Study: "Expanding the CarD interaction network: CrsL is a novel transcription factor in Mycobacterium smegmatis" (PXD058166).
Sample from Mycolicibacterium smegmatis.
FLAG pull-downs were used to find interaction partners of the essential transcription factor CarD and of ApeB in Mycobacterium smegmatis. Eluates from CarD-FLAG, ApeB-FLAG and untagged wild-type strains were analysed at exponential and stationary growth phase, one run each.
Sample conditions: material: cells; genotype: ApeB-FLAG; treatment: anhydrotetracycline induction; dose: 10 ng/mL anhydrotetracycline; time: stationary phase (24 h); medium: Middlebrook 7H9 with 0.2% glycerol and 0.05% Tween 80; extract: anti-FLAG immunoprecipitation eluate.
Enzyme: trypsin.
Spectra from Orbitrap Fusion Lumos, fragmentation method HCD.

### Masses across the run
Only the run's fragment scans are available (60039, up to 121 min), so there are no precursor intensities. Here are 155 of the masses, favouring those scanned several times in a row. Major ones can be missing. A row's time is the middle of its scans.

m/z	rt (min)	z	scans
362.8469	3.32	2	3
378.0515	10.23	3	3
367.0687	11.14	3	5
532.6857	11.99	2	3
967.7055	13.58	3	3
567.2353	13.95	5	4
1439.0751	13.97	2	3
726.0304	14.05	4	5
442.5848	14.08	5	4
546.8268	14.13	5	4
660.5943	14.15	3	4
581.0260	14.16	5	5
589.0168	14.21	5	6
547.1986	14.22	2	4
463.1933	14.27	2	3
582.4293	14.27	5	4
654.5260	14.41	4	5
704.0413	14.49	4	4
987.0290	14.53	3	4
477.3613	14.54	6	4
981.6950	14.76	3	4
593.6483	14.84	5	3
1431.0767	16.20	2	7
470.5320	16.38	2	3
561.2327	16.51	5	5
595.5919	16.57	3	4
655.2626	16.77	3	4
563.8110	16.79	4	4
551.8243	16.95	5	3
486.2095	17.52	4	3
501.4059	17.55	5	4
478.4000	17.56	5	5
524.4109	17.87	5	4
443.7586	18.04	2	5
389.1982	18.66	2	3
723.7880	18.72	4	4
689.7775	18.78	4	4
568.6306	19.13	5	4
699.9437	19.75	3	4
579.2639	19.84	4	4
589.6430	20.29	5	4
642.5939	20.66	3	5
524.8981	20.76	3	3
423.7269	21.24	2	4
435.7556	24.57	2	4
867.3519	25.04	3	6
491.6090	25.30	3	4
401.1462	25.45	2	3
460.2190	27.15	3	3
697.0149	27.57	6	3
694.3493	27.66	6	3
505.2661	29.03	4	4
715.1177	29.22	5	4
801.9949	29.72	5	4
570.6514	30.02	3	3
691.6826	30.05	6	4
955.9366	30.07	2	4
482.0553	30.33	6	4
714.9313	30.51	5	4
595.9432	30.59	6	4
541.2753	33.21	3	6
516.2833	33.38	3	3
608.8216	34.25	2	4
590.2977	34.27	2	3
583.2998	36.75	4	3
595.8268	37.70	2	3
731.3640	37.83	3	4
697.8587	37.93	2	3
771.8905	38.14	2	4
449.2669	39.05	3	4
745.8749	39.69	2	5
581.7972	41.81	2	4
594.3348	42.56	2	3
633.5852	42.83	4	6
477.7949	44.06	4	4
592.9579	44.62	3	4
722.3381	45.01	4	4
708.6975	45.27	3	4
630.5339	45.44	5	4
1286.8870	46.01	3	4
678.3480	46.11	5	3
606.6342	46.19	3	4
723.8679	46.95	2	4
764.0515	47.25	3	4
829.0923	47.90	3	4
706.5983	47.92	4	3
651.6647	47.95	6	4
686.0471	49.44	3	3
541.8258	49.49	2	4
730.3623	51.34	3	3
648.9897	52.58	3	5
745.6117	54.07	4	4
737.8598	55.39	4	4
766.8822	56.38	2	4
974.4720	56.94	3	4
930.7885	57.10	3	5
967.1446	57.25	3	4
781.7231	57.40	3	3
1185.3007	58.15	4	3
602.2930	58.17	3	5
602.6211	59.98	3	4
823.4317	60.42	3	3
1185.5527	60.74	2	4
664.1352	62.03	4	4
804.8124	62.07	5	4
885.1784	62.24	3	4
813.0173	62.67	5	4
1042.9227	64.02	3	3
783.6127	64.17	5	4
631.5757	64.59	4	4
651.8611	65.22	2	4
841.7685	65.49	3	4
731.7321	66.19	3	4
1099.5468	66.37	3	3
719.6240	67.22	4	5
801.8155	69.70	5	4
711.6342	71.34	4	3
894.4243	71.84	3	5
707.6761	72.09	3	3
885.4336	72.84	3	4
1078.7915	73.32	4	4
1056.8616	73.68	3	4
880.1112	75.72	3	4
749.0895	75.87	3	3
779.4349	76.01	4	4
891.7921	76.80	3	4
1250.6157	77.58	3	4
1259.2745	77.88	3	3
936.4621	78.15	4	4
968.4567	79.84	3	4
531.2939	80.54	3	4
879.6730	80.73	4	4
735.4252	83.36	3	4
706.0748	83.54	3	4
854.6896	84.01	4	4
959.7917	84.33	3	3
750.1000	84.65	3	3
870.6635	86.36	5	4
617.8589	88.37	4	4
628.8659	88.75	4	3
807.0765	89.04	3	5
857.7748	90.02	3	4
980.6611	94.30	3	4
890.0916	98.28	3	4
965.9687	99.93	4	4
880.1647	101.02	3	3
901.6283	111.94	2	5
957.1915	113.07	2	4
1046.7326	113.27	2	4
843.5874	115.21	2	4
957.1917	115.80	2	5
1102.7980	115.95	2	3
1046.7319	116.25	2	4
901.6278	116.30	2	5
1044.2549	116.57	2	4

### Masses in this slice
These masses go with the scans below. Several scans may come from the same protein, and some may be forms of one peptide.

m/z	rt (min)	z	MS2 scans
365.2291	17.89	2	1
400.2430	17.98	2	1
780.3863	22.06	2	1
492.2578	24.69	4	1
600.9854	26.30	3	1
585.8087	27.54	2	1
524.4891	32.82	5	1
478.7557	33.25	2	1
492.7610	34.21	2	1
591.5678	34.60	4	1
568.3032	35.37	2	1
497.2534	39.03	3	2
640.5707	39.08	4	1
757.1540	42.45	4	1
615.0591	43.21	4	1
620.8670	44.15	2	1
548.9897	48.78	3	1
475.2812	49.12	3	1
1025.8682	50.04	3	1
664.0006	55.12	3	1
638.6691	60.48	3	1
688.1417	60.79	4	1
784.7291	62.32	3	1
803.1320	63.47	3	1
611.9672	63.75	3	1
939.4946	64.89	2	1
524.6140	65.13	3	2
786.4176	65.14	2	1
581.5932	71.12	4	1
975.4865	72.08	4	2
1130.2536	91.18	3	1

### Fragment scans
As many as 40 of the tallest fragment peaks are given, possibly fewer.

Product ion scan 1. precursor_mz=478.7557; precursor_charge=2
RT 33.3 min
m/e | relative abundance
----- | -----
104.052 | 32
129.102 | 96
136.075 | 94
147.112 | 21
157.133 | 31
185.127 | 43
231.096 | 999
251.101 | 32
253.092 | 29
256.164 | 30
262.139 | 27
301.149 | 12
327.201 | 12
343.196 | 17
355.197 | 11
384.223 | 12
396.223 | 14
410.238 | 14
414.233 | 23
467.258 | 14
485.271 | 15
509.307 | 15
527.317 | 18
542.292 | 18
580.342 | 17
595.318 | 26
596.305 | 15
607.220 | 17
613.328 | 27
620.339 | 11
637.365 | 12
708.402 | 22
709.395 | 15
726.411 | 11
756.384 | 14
Matched peaks: 157.133 -> a2; 185.127 -> b2; 231.096 -> y2; 256.164 -> b3; 301.149 -> internal AQT; 327.201 -> b4; 595.318 -> b7-H2O; 596.305 -> b7-NH3; 613.328 -> b7; 708.402 -> b8-H2O; 726.411 -> b8
Candidates, best first:
- LAAAQTGLPD (0.99)

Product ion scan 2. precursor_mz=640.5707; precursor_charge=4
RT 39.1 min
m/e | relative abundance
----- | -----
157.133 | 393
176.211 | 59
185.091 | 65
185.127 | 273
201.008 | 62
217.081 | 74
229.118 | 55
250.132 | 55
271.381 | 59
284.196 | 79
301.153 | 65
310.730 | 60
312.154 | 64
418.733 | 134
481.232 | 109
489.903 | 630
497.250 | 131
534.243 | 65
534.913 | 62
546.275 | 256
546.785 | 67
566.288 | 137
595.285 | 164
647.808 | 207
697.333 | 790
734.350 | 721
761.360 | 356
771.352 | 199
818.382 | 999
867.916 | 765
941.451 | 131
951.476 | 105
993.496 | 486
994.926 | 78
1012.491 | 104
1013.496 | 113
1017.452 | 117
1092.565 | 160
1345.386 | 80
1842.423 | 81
Matched peaks: 217.081 -> b2; 489.903 -> y16 3+; 497.250 -> b10 2+; 546.785 -> b11 2+; 566.288 -> b5; 734.350 -> y16 2+; 771.352 -> y8; 941.451 -> y10; 951.476 -> b20-H2O 2+; 993.496 -> b10; 1012.491 -> y11; 1013.496 -> y11 M+1; 1092.565 -> b11
Candidates, best first:
- SEVIHGAGIEVPSDGVAAVMGHNGAGK (0.90)

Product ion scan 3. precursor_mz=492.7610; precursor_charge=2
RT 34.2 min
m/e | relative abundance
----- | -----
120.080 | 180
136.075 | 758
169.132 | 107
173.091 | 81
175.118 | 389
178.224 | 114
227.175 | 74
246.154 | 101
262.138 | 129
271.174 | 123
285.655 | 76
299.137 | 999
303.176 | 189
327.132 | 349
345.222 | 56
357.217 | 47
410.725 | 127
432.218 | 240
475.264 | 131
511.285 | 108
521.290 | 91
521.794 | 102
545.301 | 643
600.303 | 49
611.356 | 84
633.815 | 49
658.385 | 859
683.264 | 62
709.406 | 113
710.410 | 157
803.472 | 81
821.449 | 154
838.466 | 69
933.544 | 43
Matched peaks: 136.075 -> immonium Y; 175.118 -> y1; 227.175 -> internal IL; 299.137 -> a2; 303.176 -> y3; 327.132 -> b2; 432.218 -> y4; 545.301 -> y5; 658.385 -> y6; 821.449 -> y7
Candidates, best first:
- YYILEAGR (0.95)

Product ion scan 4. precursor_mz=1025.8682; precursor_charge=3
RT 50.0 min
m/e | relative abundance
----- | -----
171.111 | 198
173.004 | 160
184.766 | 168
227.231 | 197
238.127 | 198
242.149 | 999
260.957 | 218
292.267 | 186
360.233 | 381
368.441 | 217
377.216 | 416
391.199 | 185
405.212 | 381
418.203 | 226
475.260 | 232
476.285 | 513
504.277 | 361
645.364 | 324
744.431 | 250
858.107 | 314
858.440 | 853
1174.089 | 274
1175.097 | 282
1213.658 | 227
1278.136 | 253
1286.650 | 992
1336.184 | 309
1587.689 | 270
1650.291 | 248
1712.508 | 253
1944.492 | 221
Matched peaks: 171.111 -> b2; 242.149 -> b3; 360.233 -> y3; 377.216 -> a4; 405.212 -> b4; 475.260 -> y4; 476.285 -> a5; 504.277 -> b5; 645.364 -> y6; 744.431 -> y7; 1174.089 -> y22 2+; 1278.136 -> y24-NH3 2+; 1286.650 -> y24 2+; 1336.184 -> y25 2+
Candidates, best first:
- GLAYVPQGQQSFGQLTTAENLQVVADGRK (0.90)

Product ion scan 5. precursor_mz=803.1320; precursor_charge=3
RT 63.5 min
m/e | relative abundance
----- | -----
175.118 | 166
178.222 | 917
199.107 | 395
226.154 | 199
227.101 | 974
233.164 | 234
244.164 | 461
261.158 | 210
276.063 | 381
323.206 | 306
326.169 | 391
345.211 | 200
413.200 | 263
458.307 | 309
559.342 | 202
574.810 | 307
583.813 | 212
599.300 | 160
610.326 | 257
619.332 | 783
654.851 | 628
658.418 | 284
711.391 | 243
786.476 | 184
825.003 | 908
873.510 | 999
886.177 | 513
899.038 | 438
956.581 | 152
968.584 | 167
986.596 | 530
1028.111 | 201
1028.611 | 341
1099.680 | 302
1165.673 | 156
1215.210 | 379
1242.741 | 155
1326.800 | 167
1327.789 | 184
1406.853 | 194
Matched peaks: 175.118 -> y1; 458.307 -> y4; 574.810 -> b12-H2O 2+; 583.813 -> b12 2+; 610.326 -> b13-H2O 2+; 619.332 -> b13 2+; 654.851 -> b14 2+; 658.418 -> y6; 711.391 -> b15 2+; 786.476 -> y7; 873.510 -> y8; 968.584 -> y9-H2O; 986.596 -> y9; 1099.680 -> y10
Candidates, best first:
- ALTGRPGVNQTAAALLSQTVGLLR (0.90)

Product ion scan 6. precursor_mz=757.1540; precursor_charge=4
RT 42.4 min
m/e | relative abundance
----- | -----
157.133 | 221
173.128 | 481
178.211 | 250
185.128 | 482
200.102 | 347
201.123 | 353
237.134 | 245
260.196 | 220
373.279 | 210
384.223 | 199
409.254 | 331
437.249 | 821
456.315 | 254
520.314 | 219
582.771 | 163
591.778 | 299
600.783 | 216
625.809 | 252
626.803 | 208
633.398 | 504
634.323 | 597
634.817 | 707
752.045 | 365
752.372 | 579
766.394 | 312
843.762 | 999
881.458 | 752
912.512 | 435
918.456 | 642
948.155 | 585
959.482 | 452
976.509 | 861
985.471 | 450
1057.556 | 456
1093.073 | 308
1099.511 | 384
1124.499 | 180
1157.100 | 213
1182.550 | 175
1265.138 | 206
Matched peaks: 157.133 -> a2; 185.128 -> b2; 384.223 -> b4; 843.762 -> y23 3+; 881.458 -> y24 3+; 1057.556 -> y19 2+; 1093.073 -> y20 2+; 1157.100 -> y21 2+; 1265.138 -> y23 2+
Candidates, best first:
- IAAQLSEQAGSEAERIKAQGAQQIQLMR (0.60)

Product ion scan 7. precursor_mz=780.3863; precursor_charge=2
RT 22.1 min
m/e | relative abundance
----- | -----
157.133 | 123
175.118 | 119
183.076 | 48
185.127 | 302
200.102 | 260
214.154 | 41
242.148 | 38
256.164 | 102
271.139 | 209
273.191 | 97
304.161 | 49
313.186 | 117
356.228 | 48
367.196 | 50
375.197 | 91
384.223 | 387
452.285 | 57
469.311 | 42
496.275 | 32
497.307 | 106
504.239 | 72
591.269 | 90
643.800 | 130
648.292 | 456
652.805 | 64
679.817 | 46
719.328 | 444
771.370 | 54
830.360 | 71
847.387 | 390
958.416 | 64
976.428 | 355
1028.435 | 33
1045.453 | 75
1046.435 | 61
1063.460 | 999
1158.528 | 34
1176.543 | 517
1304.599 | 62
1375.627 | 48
Matched peaks: 157.133 -> a2; 175.118 -> y1; 185.127 -> b2; 200.102 -> internal AQ; 214.154 -> internal QL-CO; 242.148 -> internal QL; 256.164 -> b3; 271.139 -> internal AAQ; 304.161 -> y2; 313.186 -> internal AQL; 356.228 -> a4; 367.196 -> b4-NH3; 375.197 -> y3; 384.223 -> b4; 469.311 -> a5; 497.307 -> b5; 504.239 -> y4; 591.269 -> y5; 643.800 -> y12-H2O 2+; 648.292 -> y6; 652.805 -> y12 2+; 719.328 -> y7; 771.370 -> prec-H2O 2+; 830.360 -> y8-NH3; 847.387 -> y8; 958.416 -> y9-H2O; 976.428 -> y9; 1045.453 -> y10-H2O; 1046.435 -> y10-NH3; 1063.460 -> y10; 1158.528 -> y11-H2O; 1176.543 -> y11; 1304.599 -> y12; 1375.627 -> y13
Candidates, best first:
- IAAQLSEQAGSEAER (0.99)

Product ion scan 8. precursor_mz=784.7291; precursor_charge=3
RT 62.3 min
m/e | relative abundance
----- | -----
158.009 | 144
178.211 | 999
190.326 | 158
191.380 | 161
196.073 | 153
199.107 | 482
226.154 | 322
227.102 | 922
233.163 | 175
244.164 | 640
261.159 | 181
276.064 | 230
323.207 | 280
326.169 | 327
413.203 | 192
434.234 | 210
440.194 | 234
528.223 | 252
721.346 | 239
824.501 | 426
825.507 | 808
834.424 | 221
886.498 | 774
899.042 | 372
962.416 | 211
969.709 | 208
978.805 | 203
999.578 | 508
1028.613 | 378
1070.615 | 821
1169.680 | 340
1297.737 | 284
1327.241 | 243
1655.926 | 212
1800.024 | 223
Matched peaks: 233.163 -> a2; 261.159 -> b2; 434.234 -> y4; 721.346 -> y7; 834.424 -> y8
Candidates, best first:
- FLSELEQMAPSSVVIDTAATSR (0.60)

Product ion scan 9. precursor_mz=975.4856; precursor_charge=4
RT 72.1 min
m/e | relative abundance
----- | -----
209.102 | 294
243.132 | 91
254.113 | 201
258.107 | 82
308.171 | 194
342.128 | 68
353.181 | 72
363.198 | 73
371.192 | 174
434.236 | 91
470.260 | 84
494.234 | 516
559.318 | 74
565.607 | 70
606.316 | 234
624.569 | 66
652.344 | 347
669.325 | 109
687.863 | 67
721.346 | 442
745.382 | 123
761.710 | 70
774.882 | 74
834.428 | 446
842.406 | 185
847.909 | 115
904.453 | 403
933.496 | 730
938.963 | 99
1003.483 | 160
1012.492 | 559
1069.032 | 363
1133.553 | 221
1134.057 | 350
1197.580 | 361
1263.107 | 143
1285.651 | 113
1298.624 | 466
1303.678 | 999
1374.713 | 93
Matched peaks: 209.102 -> b2; 243.132 -> internal EL; 258.107 -> internal EQ; 308.171 -> b3; 353.181 -> internal LEQ-H2O; 363.198 -> y3; 371.192 -> internal LEQ; 434.236 -> y4; 470.260 -> internal PSSVV; 494.234 -> b5; 565.607 -> b16 3+; 606.316 -> y6; 652.344 -> y13 2+; 687.863 -> y14 2+; 721.346 -> y7; 834.428 -> y8; 842.406 -> b23 3+; 847.909 -> b16 2+; 904.453 -> b17 2+; 933.496 -> y9; 938.963 -> b18-H2O 2+; 1003.483 -> b19-H2O 2+; 1012.492 -> b19 2+; 1069.032 -> b20 2+; 1133.553 -> b21 2+; 1134.057 -> b21 2+ M+1; 1197.580 -> b22 2+; 1263.107 -> b23 2+; 1298.624 -> b24 2+; 1303.678 -> y13; 1374.713 -> y14
Candidates, best first:
- AHVADPQAQSATVDRFLSELEQMAPSSVVIDTAATSR (0.90)

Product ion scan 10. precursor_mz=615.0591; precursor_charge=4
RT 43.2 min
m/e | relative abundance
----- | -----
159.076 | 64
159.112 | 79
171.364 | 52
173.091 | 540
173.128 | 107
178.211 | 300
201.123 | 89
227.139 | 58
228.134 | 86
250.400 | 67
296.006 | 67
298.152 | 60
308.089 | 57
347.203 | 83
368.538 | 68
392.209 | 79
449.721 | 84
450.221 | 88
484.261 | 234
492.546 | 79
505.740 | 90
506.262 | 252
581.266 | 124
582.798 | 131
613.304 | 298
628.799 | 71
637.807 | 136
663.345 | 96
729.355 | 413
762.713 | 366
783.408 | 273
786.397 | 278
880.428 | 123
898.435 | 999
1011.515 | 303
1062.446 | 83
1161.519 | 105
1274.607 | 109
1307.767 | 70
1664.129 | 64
Matched peaks: 173.091 -> b2; 228.134 -> internal NL; 298.152 -> y5-H2O 2+; 347.203 -> y3; 392.209 -> y7 2+; 449.721 -> y8 2+; 450.221 -> y8 2+ M+1; 484.261 -> y4; 506.262 -> y9 2+; 613.304 -> y5; 663.345 -> y12 2+; 729.355 -> y19 3+; 783.408 -> y7; 880.428 -> y8-H2O; 898.435 -> y8; 1011.515 -> y9
Candidates, best first:
- TAVSNRWSTESNLIDAVEHTAR (0.90)

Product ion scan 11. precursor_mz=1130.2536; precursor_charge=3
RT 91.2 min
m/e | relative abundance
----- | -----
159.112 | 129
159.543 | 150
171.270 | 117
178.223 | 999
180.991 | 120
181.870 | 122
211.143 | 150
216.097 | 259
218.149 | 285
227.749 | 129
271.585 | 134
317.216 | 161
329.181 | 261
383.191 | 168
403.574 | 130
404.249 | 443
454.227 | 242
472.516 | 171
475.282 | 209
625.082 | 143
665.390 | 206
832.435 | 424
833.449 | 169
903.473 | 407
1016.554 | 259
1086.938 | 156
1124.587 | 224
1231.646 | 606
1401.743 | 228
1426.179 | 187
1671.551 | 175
Matched peaks: 159.112 -> y3 2+; 216.097 -> b2; 218.149 -> y2; 317.216 -> y3; 329.181 -> b3; 383.191 -> b4-NH3; 404.249 -> y4; 454.227 -> b5-NH3; 475.282 -> y5; 665.390 -> b7-H2O; 832.435 -> y8; 903.473 -> y9; 1016.554 -> y10; 1124.587 -> prec-NH3 3+; 1231.646 -> y12; 1401.743 -> y14
Candidates, best first:
- QSLAALVEKFDSVAGGLDADGLTNLADELASVAK (0.90)

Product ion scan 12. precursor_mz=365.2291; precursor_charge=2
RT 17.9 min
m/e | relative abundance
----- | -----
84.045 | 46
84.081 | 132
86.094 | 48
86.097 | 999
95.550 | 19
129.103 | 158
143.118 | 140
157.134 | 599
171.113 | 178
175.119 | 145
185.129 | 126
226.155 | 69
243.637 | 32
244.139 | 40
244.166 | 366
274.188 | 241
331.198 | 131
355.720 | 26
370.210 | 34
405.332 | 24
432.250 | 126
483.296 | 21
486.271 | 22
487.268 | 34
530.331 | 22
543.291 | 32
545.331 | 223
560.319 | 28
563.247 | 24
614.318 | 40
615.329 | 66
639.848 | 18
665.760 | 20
Matched peaks: 84.081 -> immonium K-NH3; 86.097 -> immonium L/I; 129.103 -> y1-H2O; 157.134 -> a2; 185.129 -> b2; 226.155 -> y2-H2O; 244.166 -> y2; 331.198 -> y3; 432.250 -> y4; 545.331 -> y5
Candidates, best first:
- ALITSPK (0.75)

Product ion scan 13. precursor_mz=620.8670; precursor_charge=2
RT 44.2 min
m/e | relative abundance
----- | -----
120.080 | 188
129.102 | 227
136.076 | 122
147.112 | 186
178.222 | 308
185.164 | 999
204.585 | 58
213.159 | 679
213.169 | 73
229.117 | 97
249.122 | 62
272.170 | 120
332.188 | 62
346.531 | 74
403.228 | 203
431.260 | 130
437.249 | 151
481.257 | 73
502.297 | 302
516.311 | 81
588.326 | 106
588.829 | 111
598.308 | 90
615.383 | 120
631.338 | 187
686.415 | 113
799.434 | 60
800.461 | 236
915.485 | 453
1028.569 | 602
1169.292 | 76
Matched peaks: 129.102 -> y1-H2O; 147.112 -> y1; 185.164 -> a2; 213.159 -> b2; 229.117 -> internal ID; 431.260 -> y4; 502.297 -> y5; 615.383 -> y6; 686.415 -> y7; 800.461 -> y8; 915.485 -> y9; 1028.569 -> y10
Candidates, best first:
- LVIDNAIANAVK (0.99)

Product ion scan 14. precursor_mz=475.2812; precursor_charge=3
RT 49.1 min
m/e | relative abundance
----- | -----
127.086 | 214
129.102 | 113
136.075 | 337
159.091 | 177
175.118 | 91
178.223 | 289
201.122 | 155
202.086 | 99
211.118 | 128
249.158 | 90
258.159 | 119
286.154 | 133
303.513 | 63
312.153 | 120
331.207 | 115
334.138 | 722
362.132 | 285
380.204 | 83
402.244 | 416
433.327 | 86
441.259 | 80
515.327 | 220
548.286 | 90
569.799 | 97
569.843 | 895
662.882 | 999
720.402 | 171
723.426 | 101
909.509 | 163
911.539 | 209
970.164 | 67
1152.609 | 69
Matched peaks: 159.091 -> immonium W; 175.118 -> y1; 258.159 -> a2; 286.154 -> b2; 331.207 -> y3; 402.244 -> y4; 515.327 -> y5; 569.843 -> y10 2+; 662.882 -> y11 2+; 723.426 -> b6; 909.509 -> b7; 911.539 -> y8
Candidates, best first:
- VWARPLWLAVGR (0.99)

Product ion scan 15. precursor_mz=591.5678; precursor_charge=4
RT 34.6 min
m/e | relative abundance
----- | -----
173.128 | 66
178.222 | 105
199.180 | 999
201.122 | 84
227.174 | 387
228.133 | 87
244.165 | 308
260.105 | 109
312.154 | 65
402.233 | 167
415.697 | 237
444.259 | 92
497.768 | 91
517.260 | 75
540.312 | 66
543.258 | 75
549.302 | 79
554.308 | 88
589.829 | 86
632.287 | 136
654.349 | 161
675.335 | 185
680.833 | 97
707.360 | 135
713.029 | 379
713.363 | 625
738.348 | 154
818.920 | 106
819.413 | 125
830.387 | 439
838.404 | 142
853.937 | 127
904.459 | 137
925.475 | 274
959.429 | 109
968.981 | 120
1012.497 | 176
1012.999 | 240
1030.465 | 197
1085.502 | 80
Matched peaks: 173.128 -> internal LS-CO; 199.180 -> a2; 201.122 -> internal LS; 227.174 -> b2; 228.133 -> internal LN; 244.165 -> y2; 402.233 -> y4; 415.697 -> y8 2+; 517.260 -> y5; 632.287 -> y6; 675.335 -> y19 3+; 707.360 -> b20 3+; 713.029 -> y20 3+; 713.363 -> y20 3+ M+1; 830.387 -> y8; 853.937 -> y16 2+; 904.459 -> y17 2+; 959.429 -> y9; 968.981 -> y18 2+; 1012.497 -> y19 2+; 1012.999 -> y19 2+ M+1; 1030.465 -> y10
Candidates, best first:
- LLLSETALNKHLAEPTDDSAPK (0.99)

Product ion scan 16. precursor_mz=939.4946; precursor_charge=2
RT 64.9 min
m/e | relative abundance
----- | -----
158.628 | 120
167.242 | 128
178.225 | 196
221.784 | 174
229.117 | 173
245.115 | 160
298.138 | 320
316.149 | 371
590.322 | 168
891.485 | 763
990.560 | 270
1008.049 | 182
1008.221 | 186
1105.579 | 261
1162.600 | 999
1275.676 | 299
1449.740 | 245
Matched peaks: 229.117 -> b2; 298.138 -> b3-H2O; 316.149 -> b3; 590.322 -> y5; 891.485 -> y8; 990.560 -> y9; 1105.579 -> y10; 1162.600 -> y11; 1275.676 -> y12; 1449.740 -> y14
Candidates, best first:
- LDSLSSLGDVSTLLNSTR (0.99)

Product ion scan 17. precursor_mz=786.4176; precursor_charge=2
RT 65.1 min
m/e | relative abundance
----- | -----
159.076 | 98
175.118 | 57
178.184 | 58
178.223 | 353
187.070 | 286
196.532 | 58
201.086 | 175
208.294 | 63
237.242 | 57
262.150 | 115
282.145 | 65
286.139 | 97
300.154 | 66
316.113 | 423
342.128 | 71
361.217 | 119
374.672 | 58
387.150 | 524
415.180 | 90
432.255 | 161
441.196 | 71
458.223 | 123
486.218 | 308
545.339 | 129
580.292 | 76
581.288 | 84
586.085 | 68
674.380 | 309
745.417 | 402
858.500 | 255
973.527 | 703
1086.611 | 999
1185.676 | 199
Matched peaks: 159.076 -> a2; 175.118 -> y1; 187.070 -> b2; 201.086 -> internal EA; 262.150 -> y2; 282.145 -> internal EAV-H2O; 300.154 -> internal EAV; 316.113 -> b3; 361.217 -> y3; 387.150 -> b4; 415.180 -> internal DEAV; 432.255 -> y4; 458.223 -> a5; 486.218 -> b5; 545.339 -> y5; 581.288 -> b6-H2O; 674.380 -> y6; 745.417 -> y7; 858.500 -> y8; 973.527 -> y9; 1086.611 -> y10; 1185.676 -> y11
Candidates, best first:
- ADEAVIDLAELAVSR (0.99)

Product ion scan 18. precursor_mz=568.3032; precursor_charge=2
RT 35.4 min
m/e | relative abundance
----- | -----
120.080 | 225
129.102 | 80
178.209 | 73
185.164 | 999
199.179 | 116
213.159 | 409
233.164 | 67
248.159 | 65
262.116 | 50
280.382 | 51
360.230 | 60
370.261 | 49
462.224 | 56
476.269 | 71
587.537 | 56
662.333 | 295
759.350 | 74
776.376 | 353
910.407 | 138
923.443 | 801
Matched peaks: 120.080 -> immonium F; 129.102 -> y1-H2O; 185.164 -> a2; 213.159 -> b2; 248.159 -> y2; 262.116 -> internal FN; 360.230 -> b3; 462.224 -> y8 2+; 476.269 -> y4; 662.333 -> y6; 759.350 -> y7-NH3; 776.376 -> y7; 923.443 -> y8
Candidates, best first:
- VLFNGEDITK (0.99)

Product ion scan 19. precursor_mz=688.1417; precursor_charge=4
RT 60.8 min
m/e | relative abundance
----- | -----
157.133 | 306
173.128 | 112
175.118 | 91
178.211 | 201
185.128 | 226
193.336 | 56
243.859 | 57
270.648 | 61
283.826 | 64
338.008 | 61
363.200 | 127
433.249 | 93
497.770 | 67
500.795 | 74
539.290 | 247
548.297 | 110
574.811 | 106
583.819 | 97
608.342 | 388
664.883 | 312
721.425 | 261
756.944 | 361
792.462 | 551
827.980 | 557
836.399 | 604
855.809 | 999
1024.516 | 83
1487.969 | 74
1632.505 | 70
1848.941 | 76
Matched peaks: 157.133 -> a2; 175.118 -> y1; 185.128 -> b2; 497.770 -> b10 2+; 500.795 -> y9 2+; 539.290 -> b11-H2O 2+; 548.297 -> b11 2+; 574.811 -> b12-H2O 2+; 583.819 -> b12 2+; 608.342 -> y11 2+; 664.883 -> y12 2+; 721.425 -> y13 2+; 756.944 -> y14 2+; 792.462 -> y15 2+; 827.980 -> y16 2+; 855.809 -> y25 3+
Candidates, best first:
- ALTGRPGVNQTAAALLSQTVGLLRGER (0.90)

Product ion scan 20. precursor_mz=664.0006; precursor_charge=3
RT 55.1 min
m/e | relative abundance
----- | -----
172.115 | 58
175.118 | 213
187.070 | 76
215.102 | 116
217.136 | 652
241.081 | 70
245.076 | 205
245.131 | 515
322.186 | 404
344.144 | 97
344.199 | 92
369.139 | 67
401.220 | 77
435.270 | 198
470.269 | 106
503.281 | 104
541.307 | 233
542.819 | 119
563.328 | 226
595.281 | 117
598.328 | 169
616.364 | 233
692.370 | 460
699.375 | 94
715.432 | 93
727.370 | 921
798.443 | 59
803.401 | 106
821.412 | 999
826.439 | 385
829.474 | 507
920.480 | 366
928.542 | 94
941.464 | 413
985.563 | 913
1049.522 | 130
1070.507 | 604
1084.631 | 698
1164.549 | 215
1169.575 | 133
Matched peaks: 175.118 -> y1; 187.070 -> internal GE; 215.102 -> internal VD; 245.076 -> internal DE; 322.186 -> y2; 344.144 -> internal EVD; 435.270 -> y3; 470.269 -> b4; 541.307 -> b5; 563.328 -> y4; 598.328 -> b6; 692.370 -> y5; 699.375 -> a7; 727.370 -> b7; 798.443 -> a8; 803.401 -> y6-H2O; 821.412 -> y6; 826.439 -> b8; 920.480 -> y7; 941.464 -> b9; 1049.522 -> y8; 1070.507 -> b10; 1164.549 -> y9; 1169.575 -> b11
Candidates, best first:
- RAEIAGEVDEVEEQLFR (0.99)
Apparently also in the isolation window: MLVGVNVLADAVK (2+), giving 245.131 -> b2; 344.199 -> b3; 401.220 -> b4; 503.281 -> y5; 616.364 -> y6; 715.432 -> y7; 829.474 -> y8; 928.542 -> y9; 985.563 -> y10; 1084.631 -> y11

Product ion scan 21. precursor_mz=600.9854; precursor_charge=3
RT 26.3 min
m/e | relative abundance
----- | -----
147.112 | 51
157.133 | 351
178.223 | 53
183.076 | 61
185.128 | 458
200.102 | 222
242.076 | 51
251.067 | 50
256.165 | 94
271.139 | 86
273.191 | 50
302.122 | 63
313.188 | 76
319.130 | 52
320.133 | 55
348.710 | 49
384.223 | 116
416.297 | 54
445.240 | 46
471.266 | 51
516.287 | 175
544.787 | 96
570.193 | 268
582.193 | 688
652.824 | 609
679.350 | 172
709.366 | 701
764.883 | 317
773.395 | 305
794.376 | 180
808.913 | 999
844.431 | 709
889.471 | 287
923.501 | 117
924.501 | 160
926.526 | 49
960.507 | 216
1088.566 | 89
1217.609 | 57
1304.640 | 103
Against scan 7, the neutral mass is about 241.18 Da heavier. Shared peaks include that scan's b2, b3 and b4. Moved by the same mass: that scan's y1 to 416.297 (y3 here), y6 to 889.471 (y8 here), y7 to 960.507 (y9 here), y8 to 1088.566 (y10 here), y9 to 1217.609 (y11 here).
Matched peaks: 147.112 -> y1; 157.133 -> a2; 185.128 -> b2; 200.102 -> internal AQ; 256.165 -> b3; 271.139 -> internal AAQ; 313.188 -> internal AQL; 384.223 -> b4; 416.297 -> y3; 445.240 -> y8 2+; 544.787 -> y10 2+; 652.824 -> y12 2+; 709.366 -> y13 2+; 764.883 -> y14-NH3 2+; 773.395 -> y14 2+; 808.913 -> y15 2+; 844.431 -> y16 2+; 889.471 -> y8; 960.507 -> y9; 1088.566 -> y10; 1217.609 -> y11; 1304.640 -> y12
Candidates, best first:
- IAAQLSEQAGSEAERIK (0.99)

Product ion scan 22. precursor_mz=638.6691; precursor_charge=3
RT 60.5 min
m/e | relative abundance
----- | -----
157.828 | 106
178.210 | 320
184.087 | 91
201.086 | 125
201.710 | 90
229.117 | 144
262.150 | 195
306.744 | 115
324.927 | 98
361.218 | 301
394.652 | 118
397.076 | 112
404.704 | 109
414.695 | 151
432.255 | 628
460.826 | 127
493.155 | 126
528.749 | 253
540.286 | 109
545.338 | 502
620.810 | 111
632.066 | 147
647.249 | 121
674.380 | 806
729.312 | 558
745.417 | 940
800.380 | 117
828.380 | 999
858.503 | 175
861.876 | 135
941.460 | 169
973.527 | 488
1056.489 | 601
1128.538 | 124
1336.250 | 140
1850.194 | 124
Compared with scan 17, this peptide measures about 342.16 Da heavier. The peaks in common include scan 17's y2, y3, y4, y5, y6, y7, y8 and y9. Moved by the same mass: that scan's b4 to 729.312 (b7 here), b5 to 828.380 (b8 here).
Matched peaks: 201.086 -> internal EA; 229.117 -> internal ID; 262.150 -> y2; 361.218 -> y3; 414.695 -> b8 2+; 432.255 -> y4; 528.749 -> b10 2+; 545.338 -> y5; 620.810 -> b12 2+; 674.380 -> y6; 729.312 -> b7; 745.417 -> y7; 828.380 -> b8; 858.503 -> y8; 941.460 -> b9; 973.527 -> y9; 1056.489 -> b10
Candidates, best first:
- GERADEAVIDLAELAVSR (0.99)

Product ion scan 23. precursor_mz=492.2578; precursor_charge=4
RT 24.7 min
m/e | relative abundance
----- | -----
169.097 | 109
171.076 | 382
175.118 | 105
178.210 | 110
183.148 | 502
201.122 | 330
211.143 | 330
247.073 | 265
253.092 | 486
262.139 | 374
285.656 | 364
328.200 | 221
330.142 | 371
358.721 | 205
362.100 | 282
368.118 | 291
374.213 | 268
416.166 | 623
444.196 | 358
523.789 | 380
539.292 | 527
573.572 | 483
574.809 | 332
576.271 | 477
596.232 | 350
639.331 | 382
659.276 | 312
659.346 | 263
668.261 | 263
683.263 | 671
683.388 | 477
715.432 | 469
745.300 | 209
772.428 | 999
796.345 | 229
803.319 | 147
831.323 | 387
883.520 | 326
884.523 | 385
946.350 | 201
Matched peaks: 175.118 -> y1; 374.213 -> y3; 539.292 -> b11 2+; 574.809 -> b12 2+; 576.271 -> y5; 639.331 -> b13 2+
Candidates, best first:
- RGEVVAHVSAAAELSDAQR (0.90)

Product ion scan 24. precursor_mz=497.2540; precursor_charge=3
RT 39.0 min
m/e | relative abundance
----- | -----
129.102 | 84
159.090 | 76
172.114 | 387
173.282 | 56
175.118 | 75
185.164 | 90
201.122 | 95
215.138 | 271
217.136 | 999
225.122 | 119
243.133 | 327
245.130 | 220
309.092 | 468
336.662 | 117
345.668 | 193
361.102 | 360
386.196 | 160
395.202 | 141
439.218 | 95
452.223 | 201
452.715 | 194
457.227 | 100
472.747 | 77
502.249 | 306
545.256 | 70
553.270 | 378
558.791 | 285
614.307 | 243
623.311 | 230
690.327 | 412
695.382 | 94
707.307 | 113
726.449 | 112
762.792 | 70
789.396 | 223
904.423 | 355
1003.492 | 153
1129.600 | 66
Matched peaks: 175.118 -> y1; 215.138 -> internal LE-CO; 217.136 -> a2; 225.122 -> internal LE-H2O; 243.133 -> internal LE; 245.130 -> b2; 336.662 -> y6-H2O 2+; 345.668 -> y6 2+; 386.196 -> y7-H2O 2+; 395.202 -> y3; 452.223 -> y4; 452.715 -> y8 2+; 457.227 -> internal ELVD; 502.249 -> y9 2+; 553.270 -> y5; 558.791 -> y10 2+; 614.307 -> y11-H2O 2+; 623.311 -> y11 2+; 690.327 -> y6; 789.396 -> y7; 904.423 -> y8; 1003.492 -> y9
Candidates, best first:
- MLELVDVHTGYGR (0.99)

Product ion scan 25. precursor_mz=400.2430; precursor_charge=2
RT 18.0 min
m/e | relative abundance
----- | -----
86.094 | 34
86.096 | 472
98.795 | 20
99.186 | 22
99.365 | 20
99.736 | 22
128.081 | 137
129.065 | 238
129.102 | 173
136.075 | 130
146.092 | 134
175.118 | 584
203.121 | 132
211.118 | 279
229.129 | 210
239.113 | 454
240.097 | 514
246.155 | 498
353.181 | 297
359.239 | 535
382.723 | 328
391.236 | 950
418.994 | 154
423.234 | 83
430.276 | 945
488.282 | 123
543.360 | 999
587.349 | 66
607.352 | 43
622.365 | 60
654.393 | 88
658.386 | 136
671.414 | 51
Matched peaks: 86.096 -> immonium L/I; 175.118 -> y1; 229.129 -> a2; 239.113 -> b2-H2O; 240.097 -> b2-NH3; 246.155 -> y2; 353.181 -> b3-NH3; 359.239 -> y3; 391.236 -> prec-H2O 2+; 423.234 -> b4-H2O; 430.276 -> y4; 543.360 -> y5; 607.352 -> b6-H2O; 654.393 -> y6-NH3; 671.414 -> y6
Candidates, best first:
- QQLAIAR (0.99)

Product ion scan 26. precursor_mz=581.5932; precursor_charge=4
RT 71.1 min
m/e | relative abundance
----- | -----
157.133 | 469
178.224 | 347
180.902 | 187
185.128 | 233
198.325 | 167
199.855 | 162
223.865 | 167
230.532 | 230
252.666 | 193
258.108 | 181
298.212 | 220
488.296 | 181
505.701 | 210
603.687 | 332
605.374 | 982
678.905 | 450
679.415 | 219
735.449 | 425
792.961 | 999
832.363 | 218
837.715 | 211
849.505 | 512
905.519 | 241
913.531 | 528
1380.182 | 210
Matched peaks: 157.133 -> a2; 185.128 -> b2; 258.108 -> internal EQ; 298.212 -> b3; 605.374 -> y10 2+; 678.905 -> y11 2+; 735.449 -> y12 2+; 792.961 -> y13 2+; 849.505 -> y14 2+; 913.531 -> y15 2+
Candidates, best first:
- ALIAEQLDLFPALKELLNRR (0.90)

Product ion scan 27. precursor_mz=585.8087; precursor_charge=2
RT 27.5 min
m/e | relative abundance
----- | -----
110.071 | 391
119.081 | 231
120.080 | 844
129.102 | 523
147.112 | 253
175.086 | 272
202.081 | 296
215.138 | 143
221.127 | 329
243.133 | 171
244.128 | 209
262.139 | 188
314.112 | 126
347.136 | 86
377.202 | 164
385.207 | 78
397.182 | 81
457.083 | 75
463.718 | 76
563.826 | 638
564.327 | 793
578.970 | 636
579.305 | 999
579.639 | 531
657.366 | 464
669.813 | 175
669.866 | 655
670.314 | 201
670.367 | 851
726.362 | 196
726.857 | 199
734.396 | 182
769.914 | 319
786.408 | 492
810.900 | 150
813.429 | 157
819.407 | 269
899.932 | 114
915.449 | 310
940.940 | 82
Matched peaks: 385.207 -> b4; 657.366 -> y7; 786.408 -> y8; 915.449 -> y9
Candidates, best first:
- AALEESPLGGAR (0.90)

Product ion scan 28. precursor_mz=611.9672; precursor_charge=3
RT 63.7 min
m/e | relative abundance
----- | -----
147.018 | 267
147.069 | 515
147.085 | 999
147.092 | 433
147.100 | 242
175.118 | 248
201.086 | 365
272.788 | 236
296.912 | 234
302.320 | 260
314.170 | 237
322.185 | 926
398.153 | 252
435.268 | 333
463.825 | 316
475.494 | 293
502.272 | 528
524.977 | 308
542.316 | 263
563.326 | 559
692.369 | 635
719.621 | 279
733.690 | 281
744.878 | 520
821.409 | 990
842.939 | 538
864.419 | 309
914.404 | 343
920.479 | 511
Compared with scan 20, the neutral mass is about 156.10 Da lighter. Recurring here: that scan's y1, y2, y3, y4, y5, y6 and y7. Moved by the same mass: scan 20's b4 to 314.170 (b3 here), b10 to 914.404 (b9 here).
Matched peaks: 175.118 -> y1; 201.086 -> b2; 314.170 -> b3; 322.185 -> y2; 435.268 -> y3; 563.326 -> y4; 692.369 -> y5; 821.409 -> y6; 914.404 -> b9; 920.479 -> y7
Candidates, best first:
- AEIAGEVDEVEEQLFR (0.99)

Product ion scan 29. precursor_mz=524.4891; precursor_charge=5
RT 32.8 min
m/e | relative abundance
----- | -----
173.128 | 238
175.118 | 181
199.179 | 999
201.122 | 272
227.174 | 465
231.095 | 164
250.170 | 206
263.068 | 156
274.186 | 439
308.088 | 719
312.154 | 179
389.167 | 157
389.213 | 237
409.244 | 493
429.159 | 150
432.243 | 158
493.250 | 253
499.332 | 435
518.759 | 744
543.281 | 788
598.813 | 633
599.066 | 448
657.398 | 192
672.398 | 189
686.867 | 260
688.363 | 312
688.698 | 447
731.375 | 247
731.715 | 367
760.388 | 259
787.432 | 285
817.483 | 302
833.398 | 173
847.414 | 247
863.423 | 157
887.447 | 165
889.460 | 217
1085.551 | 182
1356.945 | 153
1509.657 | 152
Compared with scan 15, this peptide measures about 255.17 Da heavier. Recurring here: that scan's b2. Shifted by that mass, divided by the ion's charge: that scan's y2 to 499.332 (y4 here), y4 to 657.398 (y6 here), y6 to 887.447 (y8 here), y8 to 1085.551 (y10 here), y8 2+ to 543.281 (y10 2+ here).
Matched peaks: 175.118 -> y1; 199.179 -> a2; 227.174 -> b2; 250.170 -> y4 2+; 274.186 -> y2; 389.167 -> internal SETA; 429.159 -> internal PTDD; 499.332 -> y4; 543.281 -> y10 2+; 657.398 -> y6; 688.363 -> y19 3+; 688.698 -> y19 3+ M+1; 731.375 -> y20 3+; 731.715 -> y20 3+ M+1; 760.388 -> y21 3+; 887.447 -> y8; 889.460 -> y16 2+; 1085.551 -> y10
Candidates, best first:
- LLLSETALNKHLAEPTDDSAPKVR (0.90)

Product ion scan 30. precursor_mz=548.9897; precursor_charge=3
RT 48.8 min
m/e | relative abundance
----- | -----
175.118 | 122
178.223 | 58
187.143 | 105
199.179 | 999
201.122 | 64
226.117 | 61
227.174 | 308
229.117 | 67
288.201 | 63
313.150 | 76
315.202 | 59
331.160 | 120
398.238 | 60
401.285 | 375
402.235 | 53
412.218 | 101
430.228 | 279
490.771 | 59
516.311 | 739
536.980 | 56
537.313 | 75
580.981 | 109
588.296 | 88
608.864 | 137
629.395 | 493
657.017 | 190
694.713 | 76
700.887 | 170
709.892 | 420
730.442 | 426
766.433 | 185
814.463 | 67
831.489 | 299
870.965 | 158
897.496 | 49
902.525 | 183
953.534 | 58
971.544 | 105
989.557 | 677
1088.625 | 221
Matched peaks: 175.118 -> y1; 199.179 -> a2; 201.122 -> internal LS; 227.174 -> b2; 229.117 -> internal LD; 288.201 -> y2; 313.150 -> internal SDK-H2O; 315.202 -> y5 2+; 331.160 -> internal SDK; 401.285 -> y3; 430.228 -> internal SDKV; 516.311 -> y4; 608.864 -> y11 2+; 629.395 -> y5; 700.887 -> y13-H2O 2+; 709.892 -> y13 2+; 730.442 -> y6; 766.433 -> y14 2+; 814.463 -> b8; 831.489 -> y7; 897.496 -> b9-H2O; 902.525 -> y8; 971.544 -> y9-H2O; 989.557 -> y9; 1088.625 -> y10
Candidates, best first:
- LLSDKVSATTLDLLR (0.99)

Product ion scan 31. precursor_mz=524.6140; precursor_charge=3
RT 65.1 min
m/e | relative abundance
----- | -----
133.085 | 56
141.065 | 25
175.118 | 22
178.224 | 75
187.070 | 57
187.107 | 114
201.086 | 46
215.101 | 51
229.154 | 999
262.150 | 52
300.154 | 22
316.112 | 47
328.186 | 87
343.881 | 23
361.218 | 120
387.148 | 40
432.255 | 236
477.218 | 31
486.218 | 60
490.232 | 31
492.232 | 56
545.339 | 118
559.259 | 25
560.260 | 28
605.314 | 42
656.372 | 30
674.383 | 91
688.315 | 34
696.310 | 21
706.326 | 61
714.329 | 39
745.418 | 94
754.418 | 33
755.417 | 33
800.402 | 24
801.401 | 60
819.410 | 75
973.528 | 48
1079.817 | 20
Same neutral mass as scan 17, in a different charge state and at about the same time. Recurring here: that scan's y1, y2, y3, y4, y5, y6, y7 and y9.
Matched peaks: 175.118 -> y1; 187.070 -> b2; 262.150 -> y2; 300.154 -> internal EAV; 316.112 -> b3; 328.186 -> internal VID; 361.218 -> y3; 387.148 -> b4; 432.255 -> y4; 486.218 -> b5; 545.339 -> y5; 656.372 -> y6-H2O; 674.383 -> y6; 696.310 -> b7-H2O; 714.329 -> b7; 745.418 -> y7; 973.528 -> y9
Candidates, best first:
- ADEAVIDLAELAVSR (0.99)

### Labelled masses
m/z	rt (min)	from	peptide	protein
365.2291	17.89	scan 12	ALITSPK (uncertain)	Urea ABC transporter, ATPase subunit UrtE (I7G125), if the peptide is right
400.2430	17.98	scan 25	QQLAIAR	Urea ABC transporter, ATPase subunit UrtE (I7G125)
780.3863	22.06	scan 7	IAAQLSEQAGSEAER	atpFH
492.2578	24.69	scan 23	RGEVVAHVSAAAELSDAQR	atpFH
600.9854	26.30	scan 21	IAAQLSEQAGSEAERIK	atpFH
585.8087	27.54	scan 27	AALEESPLGGAR	histidine kinase (A0QW36)
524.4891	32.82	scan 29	LLLSETALNKHLAEPTDDSAPKVR	atpFH
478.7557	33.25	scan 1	LAAAQTGLPD	atpFH
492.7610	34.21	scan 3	YYILEAGR	Urea ABC transporter, ATPase subunit UrtE (I7G125)
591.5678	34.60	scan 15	LLLSETALNKHLAEPTDDSAPK	atpFH
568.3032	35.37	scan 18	VLFNGEDITK	Urea ABC transporter, ATPase subunit UrtE (I7G125)
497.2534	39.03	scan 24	MLELVDVHTGYGR	Urea ABC transporter, ATPase subunit UrtE (I7G125)
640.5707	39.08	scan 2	SEVIHGAGIEVPSDGVAAVMGHNGAGK	Urea ABC transporter, ATPase subunit UrtE (I7G125)
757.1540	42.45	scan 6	IAAQLSEQAGSEAERIKAQGAQQIQLMR (uncertain)	atpFH, if the peptide is right
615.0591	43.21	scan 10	TAVSNRWSTESNLIDAVEHTAR	atpFH
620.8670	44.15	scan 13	LVIDNAIANAVK	histidine kinase (A0QW36)
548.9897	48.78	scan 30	LLSDKVSATTLDLLR	atpFH
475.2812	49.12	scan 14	VWARPLWLAVGR	Serine O-acetyltransferase (I7GFW7)
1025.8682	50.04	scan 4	GLAYVPQGQQSFGQLTTAENLQVVADGRK	Urea ABC transporter, ATPase subunit UrtE (I7G125)
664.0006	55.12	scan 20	RAEIAGEVDEVEEQLFR	atpFH
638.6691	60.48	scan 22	GERADEAVIDLAELAVSR	atpFH
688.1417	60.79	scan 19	ALTGRPGVNQTAAALLSQTVGLLRGER	atpFH
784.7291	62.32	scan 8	FLSELEQMAPSSVVIDTAATSR (uncertain)	atpFH, if the peptide is right
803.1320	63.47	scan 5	ALTGRPGVNQTAAALLSQTVGLLR	atpFH
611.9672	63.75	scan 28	AEIAGEVDEVEEQLFR	atpFH
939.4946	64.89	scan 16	LDSLSSLGDVSTLLNSTR	histidine kinase (A0QW36)
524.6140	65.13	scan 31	ADEAVIDLAELAVSR	atpFH
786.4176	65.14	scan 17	ADEAVIDLAELAVSR	atpFH
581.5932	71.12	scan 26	ALIAEQLDLFPALKELLNRR	Urea ABC transporter, ATPase subunit UrtE (I7G125)
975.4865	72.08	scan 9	AHVADPQAQSATVDRFLSELEQMAPSSVVIDTAATSR	atpFH
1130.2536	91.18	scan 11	QSLAALVEKFDSVAGGLDADGLTNLADELASVAK	atpFH

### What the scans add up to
- Scans 1, 5, 7, 9, 10, 11, 15, 17, 19, 20, 21, 22, 23, 28, 29, 30 and 31: 16 peptides of ATP synthase subunit b-delta (atpFH, A0R203). These scans cover residues 83-99, 135-171, 178-235, 240-276, 282-298, 330-390 and 436-445 of its 445 residues. Scans 6 and 8 may belong here too.
- Scans 2, 3, 4, 18, 24, 25 and 26: 7 peptides of Urea ABC transporter, ATPase subunit UrtE (MSMEI_2903, I7G125). These scans cover residues 1-40, 58-67, 77-105, 109-128, 138-144 and 202-209 of its 230 residues. Scan 12 may belong here too.
- Scans 13, 16 and 27: 3 peptides of histidine kinase (MSMEG_2793, A0QW36). These scans cover residues 62-79, 356-367 and 437-448 of its 465 residues.